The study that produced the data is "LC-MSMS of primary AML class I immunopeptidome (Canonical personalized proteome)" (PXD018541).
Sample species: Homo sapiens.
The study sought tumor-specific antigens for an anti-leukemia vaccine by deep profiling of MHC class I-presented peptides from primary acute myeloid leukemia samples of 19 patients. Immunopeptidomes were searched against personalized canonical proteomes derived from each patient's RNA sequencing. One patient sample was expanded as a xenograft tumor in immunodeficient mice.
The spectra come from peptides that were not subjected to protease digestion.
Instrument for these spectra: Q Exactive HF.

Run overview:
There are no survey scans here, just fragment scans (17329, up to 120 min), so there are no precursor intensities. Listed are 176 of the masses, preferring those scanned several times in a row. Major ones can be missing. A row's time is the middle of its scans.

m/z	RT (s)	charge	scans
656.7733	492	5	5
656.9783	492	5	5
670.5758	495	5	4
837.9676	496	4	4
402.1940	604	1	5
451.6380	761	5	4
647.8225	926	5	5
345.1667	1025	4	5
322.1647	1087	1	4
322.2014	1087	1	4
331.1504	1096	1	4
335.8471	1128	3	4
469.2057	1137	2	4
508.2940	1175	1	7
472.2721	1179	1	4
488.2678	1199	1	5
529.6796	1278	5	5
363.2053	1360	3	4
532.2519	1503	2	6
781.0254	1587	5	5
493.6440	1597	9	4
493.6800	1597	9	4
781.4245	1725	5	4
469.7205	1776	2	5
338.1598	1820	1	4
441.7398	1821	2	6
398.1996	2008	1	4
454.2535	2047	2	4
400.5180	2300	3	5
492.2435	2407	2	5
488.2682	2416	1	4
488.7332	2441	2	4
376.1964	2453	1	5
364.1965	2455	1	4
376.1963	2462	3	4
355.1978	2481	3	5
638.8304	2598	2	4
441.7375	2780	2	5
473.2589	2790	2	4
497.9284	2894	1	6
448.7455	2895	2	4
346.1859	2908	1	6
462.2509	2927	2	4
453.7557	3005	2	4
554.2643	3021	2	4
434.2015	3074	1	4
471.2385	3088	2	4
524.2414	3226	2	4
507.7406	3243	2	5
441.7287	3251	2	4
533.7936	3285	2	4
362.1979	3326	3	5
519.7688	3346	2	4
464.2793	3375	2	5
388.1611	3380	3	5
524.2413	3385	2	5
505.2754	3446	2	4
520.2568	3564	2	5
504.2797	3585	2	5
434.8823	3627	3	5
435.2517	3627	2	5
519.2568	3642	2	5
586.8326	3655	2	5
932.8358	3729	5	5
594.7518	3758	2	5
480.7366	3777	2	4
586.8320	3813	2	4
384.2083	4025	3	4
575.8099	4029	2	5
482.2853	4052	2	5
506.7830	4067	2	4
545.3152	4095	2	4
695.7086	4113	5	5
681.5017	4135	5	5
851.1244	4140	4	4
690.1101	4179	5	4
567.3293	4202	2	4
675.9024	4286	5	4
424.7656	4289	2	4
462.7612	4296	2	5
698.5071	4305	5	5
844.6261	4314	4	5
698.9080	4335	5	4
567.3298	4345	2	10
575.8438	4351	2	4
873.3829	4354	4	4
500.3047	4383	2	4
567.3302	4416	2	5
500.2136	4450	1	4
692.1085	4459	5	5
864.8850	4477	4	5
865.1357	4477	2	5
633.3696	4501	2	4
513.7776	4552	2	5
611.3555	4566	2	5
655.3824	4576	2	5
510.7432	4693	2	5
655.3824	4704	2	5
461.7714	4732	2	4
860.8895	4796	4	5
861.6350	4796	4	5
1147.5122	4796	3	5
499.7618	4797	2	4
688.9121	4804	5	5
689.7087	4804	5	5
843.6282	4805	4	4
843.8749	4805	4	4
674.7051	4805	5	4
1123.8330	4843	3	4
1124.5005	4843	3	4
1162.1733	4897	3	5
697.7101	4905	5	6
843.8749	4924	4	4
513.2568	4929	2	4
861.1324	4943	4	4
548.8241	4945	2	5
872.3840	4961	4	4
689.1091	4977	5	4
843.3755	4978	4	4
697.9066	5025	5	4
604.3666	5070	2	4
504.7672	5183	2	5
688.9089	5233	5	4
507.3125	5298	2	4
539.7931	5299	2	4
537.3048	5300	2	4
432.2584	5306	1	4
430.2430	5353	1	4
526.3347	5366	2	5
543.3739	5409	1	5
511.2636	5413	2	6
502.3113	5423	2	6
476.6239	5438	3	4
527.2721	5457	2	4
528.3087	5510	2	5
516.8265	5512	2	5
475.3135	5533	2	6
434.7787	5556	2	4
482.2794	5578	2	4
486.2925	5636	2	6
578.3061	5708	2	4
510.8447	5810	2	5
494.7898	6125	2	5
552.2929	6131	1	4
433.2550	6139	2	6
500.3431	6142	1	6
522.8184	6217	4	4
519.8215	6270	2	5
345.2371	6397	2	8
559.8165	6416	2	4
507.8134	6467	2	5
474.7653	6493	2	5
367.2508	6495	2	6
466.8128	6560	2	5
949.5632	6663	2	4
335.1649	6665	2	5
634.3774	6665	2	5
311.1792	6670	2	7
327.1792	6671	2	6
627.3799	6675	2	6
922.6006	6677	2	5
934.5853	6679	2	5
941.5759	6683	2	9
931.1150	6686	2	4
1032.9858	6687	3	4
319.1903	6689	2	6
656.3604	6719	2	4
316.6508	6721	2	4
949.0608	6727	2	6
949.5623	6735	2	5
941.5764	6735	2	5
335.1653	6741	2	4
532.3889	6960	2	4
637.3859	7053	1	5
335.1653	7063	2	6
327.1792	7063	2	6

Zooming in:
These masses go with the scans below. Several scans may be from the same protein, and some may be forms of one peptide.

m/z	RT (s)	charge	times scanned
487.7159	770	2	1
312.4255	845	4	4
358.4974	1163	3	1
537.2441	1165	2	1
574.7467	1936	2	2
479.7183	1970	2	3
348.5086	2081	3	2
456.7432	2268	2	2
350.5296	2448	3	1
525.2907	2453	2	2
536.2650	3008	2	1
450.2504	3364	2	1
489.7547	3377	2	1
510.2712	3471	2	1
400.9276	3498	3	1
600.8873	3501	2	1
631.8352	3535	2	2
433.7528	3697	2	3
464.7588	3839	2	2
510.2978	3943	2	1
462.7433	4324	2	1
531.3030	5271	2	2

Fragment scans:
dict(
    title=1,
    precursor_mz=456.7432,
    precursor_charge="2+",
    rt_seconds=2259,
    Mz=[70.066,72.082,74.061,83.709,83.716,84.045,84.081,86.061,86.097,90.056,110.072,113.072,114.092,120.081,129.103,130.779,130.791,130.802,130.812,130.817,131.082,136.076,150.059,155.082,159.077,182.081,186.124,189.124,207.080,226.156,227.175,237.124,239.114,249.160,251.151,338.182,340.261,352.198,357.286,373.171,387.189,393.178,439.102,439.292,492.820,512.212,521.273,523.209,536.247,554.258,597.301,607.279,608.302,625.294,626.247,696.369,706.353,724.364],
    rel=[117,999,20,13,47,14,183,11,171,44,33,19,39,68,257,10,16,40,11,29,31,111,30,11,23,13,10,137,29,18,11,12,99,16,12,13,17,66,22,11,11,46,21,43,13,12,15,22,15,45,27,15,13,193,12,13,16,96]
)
Fragment assignments: 90.06 (y1), 189.12 (y2), 239.11 (b2), 352.20 (b3), 554.26 (b5), 625.29 (b6), 724.36 (b7), 536.25 (b5-H2O), 607.28 (b6-H2O), 706.35 (b7-H2O), 74.06 (a1), 597.30 (a6), 696.37 (a7), 251.15 (internal HI), 338.18 (internal HIS), 373.17 (internal SDAV), 387.19 (internal ISDA), 72.08 (imm(V)), 86.10 (imm(L/I)), 110.07 (imm(H))
Candidate sequences:
- THISDAVVA | firm

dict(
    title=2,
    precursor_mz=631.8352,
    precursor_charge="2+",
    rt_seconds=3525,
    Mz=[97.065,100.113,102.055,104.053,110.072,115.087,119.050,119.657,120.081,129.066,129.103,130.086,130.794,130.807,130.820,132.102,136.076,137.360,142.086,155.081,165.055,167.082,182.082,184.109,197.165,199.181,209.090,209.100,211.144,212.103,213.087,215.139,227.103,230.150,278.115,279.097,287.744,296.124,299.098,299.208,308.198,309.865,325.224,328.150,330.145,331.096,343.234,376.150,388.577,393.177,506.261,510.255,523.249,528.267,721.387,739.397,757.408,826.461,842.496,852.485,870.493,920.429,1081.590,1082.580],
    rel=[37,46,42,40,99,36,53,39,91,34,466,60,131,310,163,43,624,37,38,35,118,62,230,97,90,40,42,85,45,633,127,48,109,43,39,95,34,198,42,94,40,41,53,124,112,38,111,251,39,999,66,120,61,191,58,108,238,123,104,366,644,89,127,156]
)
Fragment assignments: 182.08 (y1), 296.12 (y2), 393.18 (y3), 506.26 (y4), 920.43 (y8), 230.15 (b2), 343.23 (b3), 757.41 (b7), 870.49 (b8), 1081.59 (b10), 278.12 (y2-H2O), 279.10 (y2-NH3), 376.15 (y3-NH3), 325.22 (b3-H2O), 739.40 (b7-H2O), 852.49 (b8-H2O), 842.50 (a8), 184.11 (internal PN-CO), 209.09 (internal PE-H2O), 211.14 (internal LP), 212.10 (internal PN), 215.14 (internal TL), 227.10 (internal PE), 328.15 (internal PET), 528.27 (internal PETSL), 102.06 (imm(E)), 136.08 (imm(Y))
Candidate sequences:
- KTLPETSLPNY | firm

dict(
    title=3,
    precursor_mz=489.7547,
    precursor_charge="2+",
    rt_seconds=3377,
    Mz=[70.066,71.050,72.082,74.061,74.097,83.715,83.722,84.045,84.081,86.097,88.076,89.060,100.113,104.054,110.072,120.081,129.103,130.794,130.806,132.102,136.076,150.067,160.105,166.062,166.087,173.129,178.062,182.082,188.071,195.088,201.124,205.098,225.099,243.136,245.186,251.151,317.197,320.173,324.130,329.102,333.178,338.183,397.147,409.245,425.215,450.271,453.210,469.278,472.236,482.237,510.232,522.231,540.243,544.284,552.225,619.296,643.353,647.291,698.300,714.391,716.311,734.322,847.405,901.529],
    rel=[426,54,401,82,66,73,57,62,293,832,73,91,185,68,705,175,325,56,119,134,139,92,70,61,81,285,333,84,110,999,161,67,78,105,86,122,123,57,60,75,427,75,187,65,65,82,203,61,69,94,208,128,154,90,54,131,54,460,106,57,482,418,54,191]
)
Fragment assignments: 132.10 (y1), 245.19 (y2), 469.28 (y4), 195.09 (b2), 397.15 (b4), 510.23 (b5), 647.29 (b6), 734.32 (b7), 847.41 (b8), 716.31 (b7-H2O), 482.24 (a5), 619.30 (a6), 173.13 (internal SL-CO), 201.12 (internal SL), 225.10 (internal HS), 251.15 (internal IH), 320.17 (internal IHS-H2O), 338.18 (internal IHS), 453.21 (internal HSDI), 86.10 (imm(L/I)), 110.07 (imm(H))
Candidate sequences:
- GHSDIHSLL | firm

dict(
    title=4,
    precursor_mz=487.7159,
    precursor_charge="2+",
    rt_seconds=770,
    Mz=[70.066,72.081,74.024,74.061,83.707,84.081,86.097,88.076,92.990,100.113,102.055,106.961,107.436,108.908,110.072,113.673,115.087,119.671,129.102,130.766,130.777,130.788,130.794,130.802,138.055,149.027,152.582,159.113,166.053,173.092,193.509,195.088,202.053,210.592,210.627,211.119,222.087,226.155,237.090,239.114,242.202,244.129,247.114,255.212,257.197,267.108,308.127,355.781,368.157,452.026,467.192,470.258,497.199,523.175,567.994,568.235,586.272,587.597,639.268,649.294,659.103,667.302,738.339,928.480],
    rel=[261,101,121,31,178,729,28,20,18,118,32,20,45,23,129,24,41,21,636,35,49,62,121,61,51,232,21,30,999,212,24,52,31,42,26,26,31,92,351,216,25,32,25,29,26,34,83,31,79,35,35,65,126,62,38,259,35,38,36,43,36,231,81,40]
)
Fragment assignments: 166.05 (y1), 237.09 (y2), 308.13 (y3), 239.11 (b2), 368.16 (b3), 497.20 (b4), 568.24 (b5), 667.30 (b6), 738.34 (b7), 173.09 (y2-CH4SO), 244.13 (y3-CH4SO), 649.29 (b6-H2O), 74.06 (a1), 211.12 (a2), 267.11 (internal HE), 467.19 (internal HEEA), 72.08 (imm(V)), 102.06 (imm(E)), 110.07 (imm(H))
Candidate sequences:
- THEEAVAAM(ox) | firm

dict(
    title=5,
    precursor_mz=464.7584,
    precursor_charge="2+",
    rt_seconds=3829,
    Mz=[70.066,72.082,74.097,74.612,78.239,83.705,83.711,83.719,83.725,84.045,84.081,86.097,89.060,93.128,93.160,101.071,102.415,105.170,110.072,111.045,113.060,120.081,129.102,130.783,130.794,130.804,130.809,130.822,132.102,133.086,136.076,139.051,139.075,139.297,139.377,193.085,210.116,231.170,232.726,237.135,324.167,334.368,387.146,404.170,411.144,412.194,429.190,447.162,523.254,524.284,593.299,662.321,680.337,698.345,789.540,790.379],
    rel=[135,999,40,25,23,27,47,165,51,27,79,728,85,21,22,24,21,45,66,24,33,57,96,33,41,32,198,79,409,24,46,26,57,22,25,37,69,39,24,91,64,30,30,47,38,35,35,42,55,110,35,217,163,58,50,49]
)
Fragment assignments: 132.10 (y1), 231.17 (y2), 237.14 (b2), 324.17 (b3), 524.28 (b5), 698.35 (b7), 593.30 (b6-H2O), 680.34 (b7-H2O), 72.08 (imm(V)), 86.10 (imm(L/I)), 110.07 (imm(H))
Candidate sequences:
- VHSSLSSVL | firm

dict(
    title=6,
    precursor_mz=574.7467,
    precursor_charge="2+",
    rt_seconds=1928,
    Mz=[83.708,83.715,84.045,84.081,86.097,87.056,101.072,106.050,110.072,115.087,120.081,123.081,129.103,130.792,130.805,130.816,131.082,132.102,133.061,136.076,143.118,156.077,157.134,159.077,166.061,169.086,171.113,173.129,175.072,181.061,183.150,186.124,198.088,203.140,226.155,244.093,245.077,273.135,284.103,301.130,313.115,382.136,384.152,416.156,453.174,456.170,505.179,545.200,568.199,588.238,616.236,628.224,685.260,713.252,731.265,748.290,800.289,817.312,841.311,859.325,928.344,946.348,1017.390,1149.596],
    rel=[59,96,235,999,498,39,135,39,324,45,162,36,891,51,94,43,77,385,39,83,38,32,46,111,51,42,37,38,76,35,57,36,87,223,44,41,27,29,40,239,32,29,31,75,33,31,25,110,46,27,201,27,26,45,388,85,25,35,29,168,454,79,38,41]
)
Fragment assignments: 132.10 (y1), 203.14 (y2), 301.13 (b2), 416.16 (b3), 545.20 (b4), 616.24 (b5), 731.27 (b6), 859.33 (b7), 946.35 (b8), 1017.39 (b9), 713.25 (b6-H2O), 841.31 (b7-H2O), 928.34 (b8-H2O), 273.14 (a2), 588.24 (a5), 131.08 (internal SA-CO), 159.08 (internal SA), 244.09 (internal DQ), 245.08 (internal DE), 382.14 (internal HDE), 453.17 (internal HDEA), 84.05 (imm(E-H2O)), 86.10 (imm(L/I)), 101.07 (imm(Q)), 110.07 (imm(H)), 136.08 (imm(Y))
Candidate sequences:
- YHDEADQSAL | firm

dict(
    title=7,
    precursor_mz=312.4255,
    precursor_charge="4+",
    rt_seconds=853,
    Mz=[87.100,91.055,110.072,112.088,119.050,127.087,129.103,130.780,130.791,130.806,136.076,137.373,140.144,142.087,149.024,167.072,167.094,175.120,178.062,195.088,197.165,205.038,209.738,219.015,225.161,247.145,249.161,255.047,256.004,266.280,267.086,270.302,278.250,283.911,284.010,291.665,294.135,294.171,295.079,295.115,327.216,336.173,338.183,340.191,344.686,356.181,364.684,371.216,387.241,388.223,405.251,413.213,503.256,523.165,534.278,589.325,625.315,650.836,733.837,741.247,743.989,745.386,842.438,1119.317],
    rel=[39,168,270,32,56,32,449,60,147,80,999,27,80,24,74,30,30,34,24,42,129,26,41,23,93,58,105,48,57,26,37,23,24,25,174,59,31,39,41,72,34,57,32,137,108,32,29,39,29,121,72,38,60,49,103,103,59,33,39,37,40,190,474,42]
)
Fragment assignments: 338.18 (y2), 344.69 (y5++), 745.39 (y6), 842.44 (y7), 503.26 (y8++), 405.25 (b3), 534.28 (y4-NH3), 336.17 (y5-NH3++), 364.68 (y6-NH3++), 413.21 (y7-NH3++), 225.16 (b2-NH3), 387.24 (b3-H2O), 388.22 (b3-NH3), 167.09 (internal GH-CO), 195.09 (internal GH), 110.07 (imm(H)), 112.09 (imm(R-NH3)), 136.08 (imm(Y))
Candidate sequences:
- KIYPGHGRRY | firm

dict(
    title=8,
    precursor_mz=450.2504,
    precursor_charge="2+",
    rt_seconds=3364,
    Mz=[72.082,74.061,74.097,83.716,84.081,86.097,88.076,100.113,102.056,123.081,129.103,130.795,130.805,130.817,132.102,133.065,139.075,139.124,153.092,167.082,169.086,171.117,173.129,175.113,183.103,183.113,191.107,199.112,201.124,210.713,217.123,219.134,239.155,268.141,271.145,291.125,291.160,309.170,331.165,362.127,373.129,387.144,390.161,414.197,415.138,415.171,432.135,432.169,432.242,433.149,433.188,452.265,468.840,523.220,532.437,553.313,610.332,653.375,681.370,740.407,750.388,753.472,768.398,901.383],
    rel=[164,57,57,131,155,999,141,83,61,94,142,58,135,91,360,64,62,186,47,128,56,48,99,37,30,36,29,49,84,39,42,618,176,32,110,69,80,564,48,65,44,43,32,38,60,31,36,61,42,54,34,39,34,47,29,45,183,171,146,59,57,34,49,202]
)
Fragment assignments: 132.10 (y1), 219.13 (y2), 268.14 (b2), 452.27 (b4), 553.31 (b5), 610.33 (b6), 681.37 (b7), 768.40 (b8), 201.12 (y2-H2O), 750.39 (b8-H2O), 653.38 (a7), 740.41 (a8), 74.06 (imm(T)), 86.10 (imm(L/I))
Candidate sequences:
- (pyro)-QRAITGASL | firm

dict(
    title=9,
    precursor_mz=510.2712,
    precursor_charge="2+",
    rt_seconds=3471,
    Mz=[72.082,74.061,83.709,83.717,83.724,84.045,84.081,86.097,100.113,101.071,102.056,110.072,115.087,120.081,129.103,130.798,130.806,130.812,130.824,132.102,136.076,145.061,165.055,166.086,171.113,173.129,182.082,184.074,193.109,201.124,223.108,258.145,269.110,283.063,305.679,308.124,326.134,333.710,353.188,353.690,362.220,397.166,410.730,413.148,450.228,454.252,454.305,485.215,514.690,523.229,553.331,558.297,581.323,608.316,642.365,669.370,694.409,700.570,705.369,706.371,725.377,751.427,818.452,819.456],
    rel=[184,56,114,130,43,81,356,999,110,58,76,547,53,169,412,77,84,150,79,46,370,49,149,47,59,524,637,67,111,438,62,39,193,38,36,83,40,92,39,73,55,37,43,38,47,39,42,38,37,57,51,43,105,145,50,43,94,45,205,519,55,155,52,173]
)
Fragment assignments: 182.08 (y1), 326.13 (y3), 269.11 (b2), 581.32 (b5), 694.41 (b6), 751.43 (b7), 308.12 (y3-H2O), 450.23 (b4-H2O), 410.73 (b8-H2O++), 553.33 (a5), 258.15 (internal LGS), 84.08 (imm(K-NH3)), 86.10 (imm(L/I)), 110.07 (imm(H)), 136.08 (imm(Y))
Candidate sequences:
- HMKALLGSY | firm

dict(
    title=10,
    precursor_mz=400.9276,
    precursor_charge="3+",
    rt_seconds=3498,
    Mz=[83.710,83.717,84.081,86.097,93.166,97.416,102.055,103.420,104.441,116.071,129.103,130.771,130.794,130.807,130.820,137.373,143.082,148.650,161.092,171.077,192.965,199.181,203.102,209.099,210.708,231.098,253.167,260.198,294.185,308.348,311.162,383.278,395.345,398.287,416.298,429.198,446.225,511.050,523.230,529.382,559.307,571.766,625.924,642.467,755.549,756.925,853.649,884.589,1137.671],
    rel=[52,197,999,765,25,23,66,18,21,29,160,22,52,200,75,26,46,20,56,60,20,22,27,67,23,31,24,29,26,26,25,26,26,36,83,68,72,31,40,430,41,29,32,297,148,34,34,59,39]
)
Fragment assignments: 260.20 (y2), 416.30 (y3), 529.38 (y4), 642.47 (y5), 755.55 (y6), 884.59 (y7), 446.23 (b4), 559.31 (b5), 398.29 (y3-H2O), 429.20 (b4-NH3), 203.10 (internal TE-CO), 231.10 (internal TE), 383.28 (internal LIR), 84.08 (imm(K-NH3)), 86.10 (imm(L/I)), 102.06 (imm(E))
Candidate sequences:
- KSTELLIRKL | firm

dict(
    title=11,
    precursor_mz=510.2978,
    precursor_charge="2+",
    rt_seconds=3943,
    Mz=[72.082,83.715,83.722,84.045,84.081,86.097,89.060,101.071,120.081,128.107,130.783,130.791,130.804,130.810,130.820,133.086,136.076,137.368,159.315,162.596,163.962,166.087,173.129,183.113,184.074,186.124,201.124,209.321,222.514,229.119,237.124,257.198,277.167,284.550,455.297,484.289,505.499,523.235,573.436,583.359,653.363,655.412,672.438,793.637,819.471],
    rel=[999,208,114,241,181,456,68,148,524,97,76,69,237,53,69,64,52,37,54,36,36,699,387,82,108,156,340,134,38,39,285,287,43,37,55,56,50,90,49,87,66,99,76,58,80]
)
Fragment assignments: 166.09 (y1), 237.12 (y2), 819.47 (y7), 201.12 (b2), 655.41 (b6), 183.11 (b2-H2O), 173.13 (a2), 455.30 (internal VKNL), 484.29 (internal KNLQ), 72.08 (imm(V)), 84.05 (imm(Q-NH3)), 84.08 (imm(K-NH3)), 86.10 (imm(L/I)), 101.07 (imm(Q)), 120.08 (imm(F))
Candidate sequences:
- VTVKNLQAF | good

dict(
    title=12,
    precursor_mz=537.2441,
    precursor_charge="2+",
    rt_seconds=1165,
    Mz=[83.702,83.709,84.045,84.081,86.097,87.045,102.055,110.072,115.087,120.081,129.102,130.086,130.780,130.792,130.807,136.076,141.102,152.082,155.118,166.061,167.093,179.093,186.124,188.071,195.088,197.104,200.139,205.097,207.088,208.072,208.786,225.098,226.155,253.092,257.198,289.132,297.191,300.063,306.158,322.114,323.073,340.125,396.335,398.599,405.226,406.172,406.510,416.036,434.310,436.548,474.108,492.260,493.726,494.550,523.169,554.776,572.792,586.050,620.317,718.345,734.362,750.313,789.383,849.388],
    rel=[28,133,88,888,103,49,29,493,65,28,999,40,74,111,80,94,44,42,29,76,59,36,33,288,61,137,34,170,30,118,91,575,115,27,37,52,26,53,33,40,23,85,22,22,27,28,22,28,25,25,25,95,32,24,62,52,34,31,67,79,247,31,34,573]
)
Fragment assignments: 306.16 (y2), 405.23 (y3), 492.26 (y4), 620.32 (y5), 734.36 (y6), 849.39 (y7), 493.73 (y8++), 225.10 (b2), 340.13 (b3), 289.13 (y2-NH3), 207.09 (b2-H2O), 322.11 (b3-H2O), 750.31 (b7-H2O), 197.10 (a2), 84.05 (imm(Q-NH3)), 110.07 (imm(H))
Candidate sequences:
- SHDNQSVRM | firm

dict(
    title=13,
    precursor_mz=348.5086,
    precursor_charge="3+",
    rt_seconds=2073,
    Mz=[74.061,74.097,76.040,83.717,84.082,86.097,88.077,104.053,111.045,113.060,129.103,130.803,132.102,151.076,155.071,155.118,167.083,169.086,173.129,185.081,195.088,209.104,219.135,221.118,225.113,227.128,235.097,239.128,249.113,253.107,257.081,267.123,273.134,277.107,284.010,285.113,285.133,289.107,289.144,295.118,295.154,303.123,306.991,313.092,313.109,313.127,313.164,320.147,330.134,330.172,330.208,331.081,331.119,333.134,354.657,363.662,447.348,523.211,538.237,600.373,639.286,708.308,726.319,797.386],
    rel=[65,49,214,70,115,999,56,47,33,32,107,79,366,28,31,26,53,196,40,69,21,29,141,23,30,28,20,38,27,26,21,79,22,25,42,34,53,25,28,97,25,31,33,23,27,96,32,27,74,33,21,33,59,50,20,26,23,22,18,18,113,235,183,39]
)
Fragment assignments: 132.10 (y1), 219.14 (y2), 639.29 (b5), 320.15 (b5++), 726.32 (b6), 363.66 (b6++), 708.31 (b6-H2O), 354.66 (b6-H2O++), 74.06 (a1), 538.24 (internal HRED), 86.10 (imm(L/I))
Candidate sequences:
- THREDSVSL | firm

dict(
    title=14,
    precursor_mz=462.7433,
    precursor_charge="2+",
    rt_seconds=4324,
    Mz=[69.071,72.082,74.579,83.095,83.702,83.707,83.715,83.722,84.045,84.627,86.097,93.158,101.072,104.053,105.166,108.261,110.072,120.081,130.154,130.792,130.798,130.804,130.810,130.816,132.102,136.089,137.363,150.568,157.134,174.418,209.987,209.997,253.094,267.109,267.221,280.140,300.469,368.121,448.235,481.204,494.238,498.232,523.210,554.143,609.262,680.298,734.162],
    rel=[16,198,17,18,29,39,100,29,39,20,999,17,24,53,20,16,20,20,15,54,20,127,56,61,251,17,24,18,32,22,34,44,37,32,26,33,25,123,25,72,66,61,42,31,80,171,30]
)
Fragment assignments: 132.10 (y1), 253.09 (b2), 368.12 (b3), 481.20 (b4), 609.26 (b5), 680.30 (b6), 494.24 (internal HDLQ), 84.05 (imm(Q-NH3)), 86.10 (imm(L/I)), 101.07 (imm(Q)), 110.07 (imm(H))
Candidate sequences:
- DHDLQAIL | firm

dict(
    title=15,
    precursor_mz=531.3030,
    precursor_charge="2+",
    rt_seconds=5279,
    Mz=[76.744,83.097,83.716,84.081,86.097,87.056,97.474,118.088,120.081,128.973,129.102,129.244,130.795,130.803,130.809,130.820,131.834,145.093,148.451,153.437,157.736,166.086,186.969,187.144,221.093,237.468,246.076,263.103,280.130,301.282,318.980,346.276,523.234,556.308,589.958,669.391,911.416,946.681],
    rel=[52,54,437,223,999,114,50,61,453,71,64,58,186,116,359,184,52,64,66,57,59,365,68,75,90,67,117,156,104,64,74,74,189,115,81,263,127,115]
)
Fragment assignments: 166.09 (y1), 280.13 (y2), 556.31 (b5), 669.39 (b6), 263.10 (y2-NH3), 84.08 (imm(K-NH3)), 86.10 (imm(L/I)), 87.06 (imm(N)), 120.08 (imm(F))
Candidate sequences:
- KVNVDIINF | tentative

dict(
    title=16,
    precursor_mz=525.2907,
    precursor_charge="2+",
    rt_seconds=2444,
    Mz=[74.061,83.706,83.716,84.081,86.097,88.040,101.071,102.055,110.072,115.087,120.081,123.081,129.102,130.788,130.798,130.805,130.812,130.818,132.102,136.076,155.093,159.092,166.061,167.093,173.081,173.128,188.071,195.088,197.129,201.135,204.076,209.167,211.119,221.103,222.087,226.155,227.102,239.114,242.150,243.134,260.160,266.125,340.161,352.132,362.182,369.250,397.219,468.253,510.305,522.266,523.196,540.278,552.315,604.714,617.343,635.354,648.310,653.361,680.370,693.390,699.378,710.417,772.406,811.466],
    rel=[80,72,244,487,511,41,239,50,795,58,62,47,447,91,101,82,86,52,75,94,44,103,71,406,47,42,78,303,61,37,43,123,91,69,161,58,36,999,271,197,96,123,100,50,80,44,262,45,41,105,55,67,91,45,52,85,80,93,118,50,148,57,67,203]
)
Fragment assignments: 132.10 (y1), 260.16 (y2), 397.22 (y3), 510.31 (y4), 710.42 (y6), 811.47 (y7), 239.11 (b2), 340.16 (b3), 540.28 (b5), 653.36 (b6), 242.15 (y2-H2O), 243.13 (y2-NH3), 693.39 (y6-NH3), 221.10 (b2-H2O), 522.27 (b5-H2O), 635.35 (b6-H2O), 772.41 (b7-H2O), 74.06 (a1), 211.12 (a2), 266.13 (internal HQ), 86.10 (imm(L/I)), 101.07 (imm(Q)), 110.07 (imm(H))
Candidate sequences:
- THTTVIHQL | firm

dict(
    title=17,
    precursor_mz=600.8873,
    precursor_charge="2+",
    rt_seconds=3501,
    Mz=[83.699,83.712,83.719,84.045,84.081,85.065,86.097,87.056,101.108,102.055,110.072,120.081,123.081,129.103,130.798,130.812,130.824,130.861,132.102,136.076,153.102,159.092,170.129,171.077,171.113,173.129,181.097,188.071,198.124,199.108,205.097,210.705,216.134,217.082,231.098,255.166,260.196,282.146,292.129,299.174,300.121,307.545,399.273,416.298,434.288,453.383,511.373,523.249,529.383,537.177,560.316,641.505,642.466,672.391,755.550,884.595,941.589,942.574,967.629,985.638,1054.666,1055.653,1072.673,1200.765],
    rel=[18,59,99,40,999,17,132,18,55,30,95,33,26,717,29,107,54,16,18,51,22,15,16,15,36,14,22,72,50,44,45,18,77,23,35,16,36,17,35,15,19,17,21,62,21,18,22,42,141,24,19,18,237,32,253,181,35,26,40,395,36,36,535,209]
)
Same neutral mass as scan 10, at another charge and at about the same time. The peaks in common include scan 10's y2, y3, y4, y5, y6 and y7.
Fragment assignments: 132.10 (y1), 260.20 (y2), 416.30 (y3), 529.38 (y4), 642.47 (y5), 755.55 (y6), 884.60 (y7), 985.64 (y8), 1072.67 (y9), 216.13 (b2), 672.39 (b6), 399.27 (y3-NH3), 511.37 (y4-H2O), 434.29 (y7-NH3++), 967.63 (y8-H2O), 1054.67 (y9-H2O), 1055.65 (y9-NH3), 198.12 (b2-H2O), 199.11 (b2-NH3), 299.17 (b3-H2O), 101.11 (a1), 1200.77 (precursor), 231.10 (internal TE), 84.05 (imm(E-H2O)), 84.08 (imm(K-NH3)), 86.10 (imm(L/I)), 102.06 (imm(E))
Candidate sequences:
- KSTELLIRKL | firm

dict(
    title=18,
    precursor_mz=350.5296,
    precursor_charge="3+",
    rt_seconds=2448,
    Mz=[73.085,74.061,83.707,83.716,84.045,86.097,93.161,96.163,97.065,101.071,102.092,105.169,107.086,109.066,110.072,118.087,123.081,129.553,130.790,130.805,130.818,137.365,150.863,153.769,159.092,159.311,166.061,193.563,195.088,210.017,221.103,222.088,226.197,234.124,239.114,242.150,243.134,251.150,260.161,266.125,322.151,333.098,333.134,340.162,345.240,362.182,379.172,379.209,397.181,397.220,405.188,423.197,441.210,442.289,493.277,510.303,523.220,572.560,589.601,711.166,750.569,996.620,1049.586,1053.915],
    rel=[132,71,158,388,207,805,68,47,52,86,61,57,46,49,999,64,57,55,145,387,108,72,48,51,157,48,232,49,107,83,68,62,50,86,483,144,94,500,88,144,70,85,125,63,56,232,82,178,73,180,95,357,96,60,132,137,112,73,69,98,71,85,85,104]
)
The same neutral mass as scan 16, in a different charge state and at about the same time. Recurring here: scan 16's b2, b3, y2, y3 and y4.
Fragment assignments: 260.16 (y2), 397.22 (y3), 510.30 (y4), 239.11 (b2), 340.16 (b3), 441.21 (b4), 242.15 (y2-H2O), 243.13 (y2-NH3), 379.21 (y3-H2O), 493.28 (y4-NH3), 221.10 (b2-H2O), 322.15 (b3-H2O), 423.20 (b4-H2O), 74.06 (a1), 84.05 (imm(Q-NH3)), 86.10 (imm(L/I)), 101.07 (imm(Q)), 110.07 (imm(H))
Candidate sequences:
- THTTVIHQL | firm

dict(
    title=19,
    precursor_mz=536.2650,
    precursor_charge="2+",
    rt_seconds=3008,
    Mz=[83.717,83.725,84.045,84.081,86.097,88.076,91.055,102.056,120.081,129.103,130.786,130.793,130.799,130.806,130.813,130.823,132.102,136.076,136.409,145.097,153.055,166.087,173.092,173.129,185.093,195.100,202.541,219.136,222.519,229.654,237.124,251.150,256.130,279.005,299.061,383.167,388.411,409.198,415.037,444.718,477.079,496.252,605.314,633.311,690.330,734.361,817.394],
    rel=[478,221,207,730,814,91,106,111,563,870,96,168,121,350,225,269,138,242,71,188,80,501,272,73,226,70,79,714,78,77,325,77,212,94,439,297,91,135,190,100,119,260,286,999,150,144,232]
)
Fragment assignments: 166.09 (y1), 237.12 (y2), 383.17 (b3), 496.25 (b4), 633.31 (b5), 734.36 (b6), 817.39 (b7-H2O), 409.20 (b7-H2O++), 444.72 (b8-H2O++), 84.05 (a1), 605.31 (a5), 86.10 (imm(L/I)), 120.08 (imm(F))
Candidate sequences:
- (pyro)-QRDLHTTAF | firm

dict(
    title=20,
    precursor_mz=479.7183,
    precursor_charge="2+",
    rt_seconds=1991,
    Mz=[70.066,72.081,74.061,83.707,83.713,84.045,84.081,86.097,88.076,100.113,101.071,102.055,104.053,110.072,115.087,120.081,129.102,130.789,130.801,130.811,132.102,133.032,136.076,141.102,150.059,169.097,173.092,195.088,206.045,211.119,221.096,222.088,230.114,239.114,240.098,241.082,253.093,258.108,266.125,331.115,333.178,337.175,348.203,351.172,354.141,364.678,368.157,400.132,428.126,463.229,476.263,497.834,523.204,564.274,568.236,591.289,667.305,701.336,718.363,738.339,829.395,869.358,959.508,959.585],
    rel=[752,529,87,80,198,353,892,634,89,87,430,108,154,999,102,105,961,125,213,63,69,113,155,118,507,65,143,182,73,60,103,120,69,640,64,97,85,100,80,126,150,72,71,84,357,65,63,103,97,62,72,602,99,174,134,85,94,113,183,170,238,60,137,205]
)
Compared with scan 4, this peptide measures about 16.00 Da lighter. Shared peaks include that scan's b2, b3, b5, b6 and b7. Moved by the same mass: that scan's y1 to 150.06, y2 to 221.10.
Fragment assignments: 150.06 (y1), 221.10 (y2), 239.11 (b2), 368.16 (b3), 568.24 (b5), 667.31 (b6), 738.34 (b7), 240.10 (b4-H2O++), 74.06 (a1), 211.12 (a2), 72.08 (imm(V)), 84.05 (imm(E-H2O)), 102.06 (imm(E)), 104.05 (imm(M)), 110.07 (imm(H))
Candidate sequences:
- THEEAVAAM | firm

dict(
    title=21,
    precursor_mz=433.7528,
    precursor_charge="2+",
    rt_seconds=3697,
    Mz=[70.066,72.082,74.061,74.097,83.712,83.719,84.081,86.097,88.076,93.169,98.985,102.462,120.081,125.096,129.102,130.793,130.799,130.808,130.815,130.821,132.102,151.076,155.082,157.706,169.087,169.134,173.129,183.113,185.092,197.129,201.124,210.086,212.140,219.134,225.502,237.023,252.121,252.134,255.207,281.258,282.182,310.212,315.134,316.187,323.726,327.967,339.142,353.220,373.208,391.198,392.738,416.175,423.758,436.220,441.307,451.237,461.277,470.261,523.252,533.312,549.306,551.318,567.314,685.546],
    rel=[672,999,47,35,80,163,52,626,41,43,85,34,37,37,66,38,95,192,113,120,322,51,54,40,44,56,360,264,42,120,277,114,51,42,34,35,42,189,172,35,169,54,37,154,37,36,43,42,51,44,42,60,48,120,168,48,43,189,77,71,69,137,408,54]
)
Fragment assignments: 132.10 (y1), 219.13 (y2), 316.19 (y3), 373.21 (y4), 470.26 (y5), 567.31 (y6), 201.12 (b2), 551.32 (b6), 549.31 (y6-H2O), 183.11 (b2-H2O), 282.18 (b3-H2O), 533.31 (b6-H2O), 173.13 (a2), 155.08 (internal PG), 169.13 (internal VP-CO), 185.09 (internal PS), 197.13 (internal VP), 252.13 (internal PPG), 436.22 (internal PPGPS), 70.07 (imm(P)), 72.08 (imm(V)), 74.06 (imm(T)), 86.10 (imm(L/I))
Candidate sequences:
- VTVPPGPSL | firm

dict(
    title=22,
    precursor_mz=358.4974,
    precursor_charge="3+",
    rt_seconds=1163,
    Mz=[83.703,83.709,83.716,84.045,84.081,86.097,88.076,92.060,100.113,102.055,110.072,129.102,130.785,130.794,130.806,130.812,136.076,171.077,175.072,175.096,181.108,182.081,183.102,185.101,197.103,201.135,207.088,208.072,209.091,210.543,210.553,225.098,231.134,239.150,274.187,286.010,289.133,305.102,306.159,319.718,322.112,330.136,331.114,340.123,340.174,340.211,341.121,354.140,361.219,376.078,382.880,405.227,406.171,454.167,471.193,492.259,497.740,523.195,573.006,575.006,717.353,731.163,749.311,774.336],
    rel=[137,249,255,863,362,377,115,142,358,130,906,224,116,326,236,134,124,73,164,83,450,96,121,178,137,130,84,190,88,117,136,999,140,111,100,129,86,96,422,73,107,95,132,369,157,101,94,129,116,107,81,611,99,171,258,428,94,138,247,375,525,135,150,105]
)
The same neutral mass as scan 12, at another charge and at about the same time. Shared peaks include that scan's b2, b3, y2, y3 and y4.
Fragment assignments: 306.16 (y2), 405.23 (y3), 492.26 (y4), 225.10 (b2), 340.12 (b3), 454.17 (b4), 289.13 (y2-NH3), 207.09 (b2-H2O), 322.11 (b3-H2O), 197.10 (a2), 84.05 (imm(Q-NH3)), 110.07 (imm(H))
Candidate sequences:
- SHDNQSVRM | firm

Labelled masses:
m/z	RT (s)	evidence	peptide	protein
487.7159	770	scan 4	THEEAVAAM(ox)	HNRNPF
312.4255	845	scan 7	KIYPGHGRRY	RPL24
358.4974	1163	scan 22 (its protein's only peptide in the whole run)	SHDNQSVRM	TRMT10A (rests on one peptide)
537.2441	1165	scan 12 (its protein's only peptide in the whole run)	SHDNQSVRM	TRMT10A (rests on one peptide)
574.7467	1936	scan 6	YHDEADQSAL	GTF3C1
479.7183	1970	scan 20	THEEAVAAM	HNRNPF
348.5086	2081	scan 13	THREDSVSL	TCF12
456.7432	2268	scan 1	THISDAVVA	CEP350
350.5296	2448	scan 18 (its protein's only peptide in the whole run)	THTTVIHQL	LETMD1 (rests on one peptide)
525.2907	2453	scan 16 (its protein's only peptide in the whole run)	THTTVIHQL	LETMD1 (rests on one peptide)
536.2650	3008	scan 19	(pyro)-QRDLHTTAF	GTF3C1
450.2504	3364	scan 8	(pyro)-QRAITGASL	RPL24
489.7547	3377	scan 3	GHSDIHSLL	TCF12
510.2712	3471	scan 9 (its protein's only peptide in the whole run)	HMKALLGSY	FCHO1 (rests on one peptide)
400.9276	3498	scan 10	KSTELLIRKL	H3C1 (or a close relative)
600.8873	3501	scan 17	KSTELLIRKL	H3C1 (or a close relative)
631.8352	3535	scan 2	KTLPETSLPNY	HYCC1
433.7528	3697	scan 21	VTVPPGPSL	PIPSL (or a close relative)
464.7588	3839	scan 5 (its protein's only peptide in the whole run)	VHSSLSSVL	OSBPL7 (rests on one peptide)
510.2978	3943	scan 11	VTVKNLQAF	WDFY4
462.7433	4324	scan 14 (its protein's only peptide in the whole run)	DHDLQAIL	DHX9 (rests on one peptide)
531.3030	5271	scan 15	KVNVDIINF (uncertain)	PIPSL (or a close relative), if the peptide is right

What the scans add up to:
- Scans 3 and 13: 2 peptides of Transcription factor 12 (TCF12, Q99081). These scans cover residues 428-436 and 468-476 of its 682 residues.
- Scans 6 and 19: 2 peptides of General transcription factor 3C polypeptide 1 (GTF3C1, Q12789). These scans cover residues 194-202 and 1246-1255 of its 2109 residues.
- Scans 7 and 8: 2 peptides of Large ribosomal subunit protein eL24 (RPL24, P83731). These scans cover residues 12-21 and 79-87 of its 157 residues.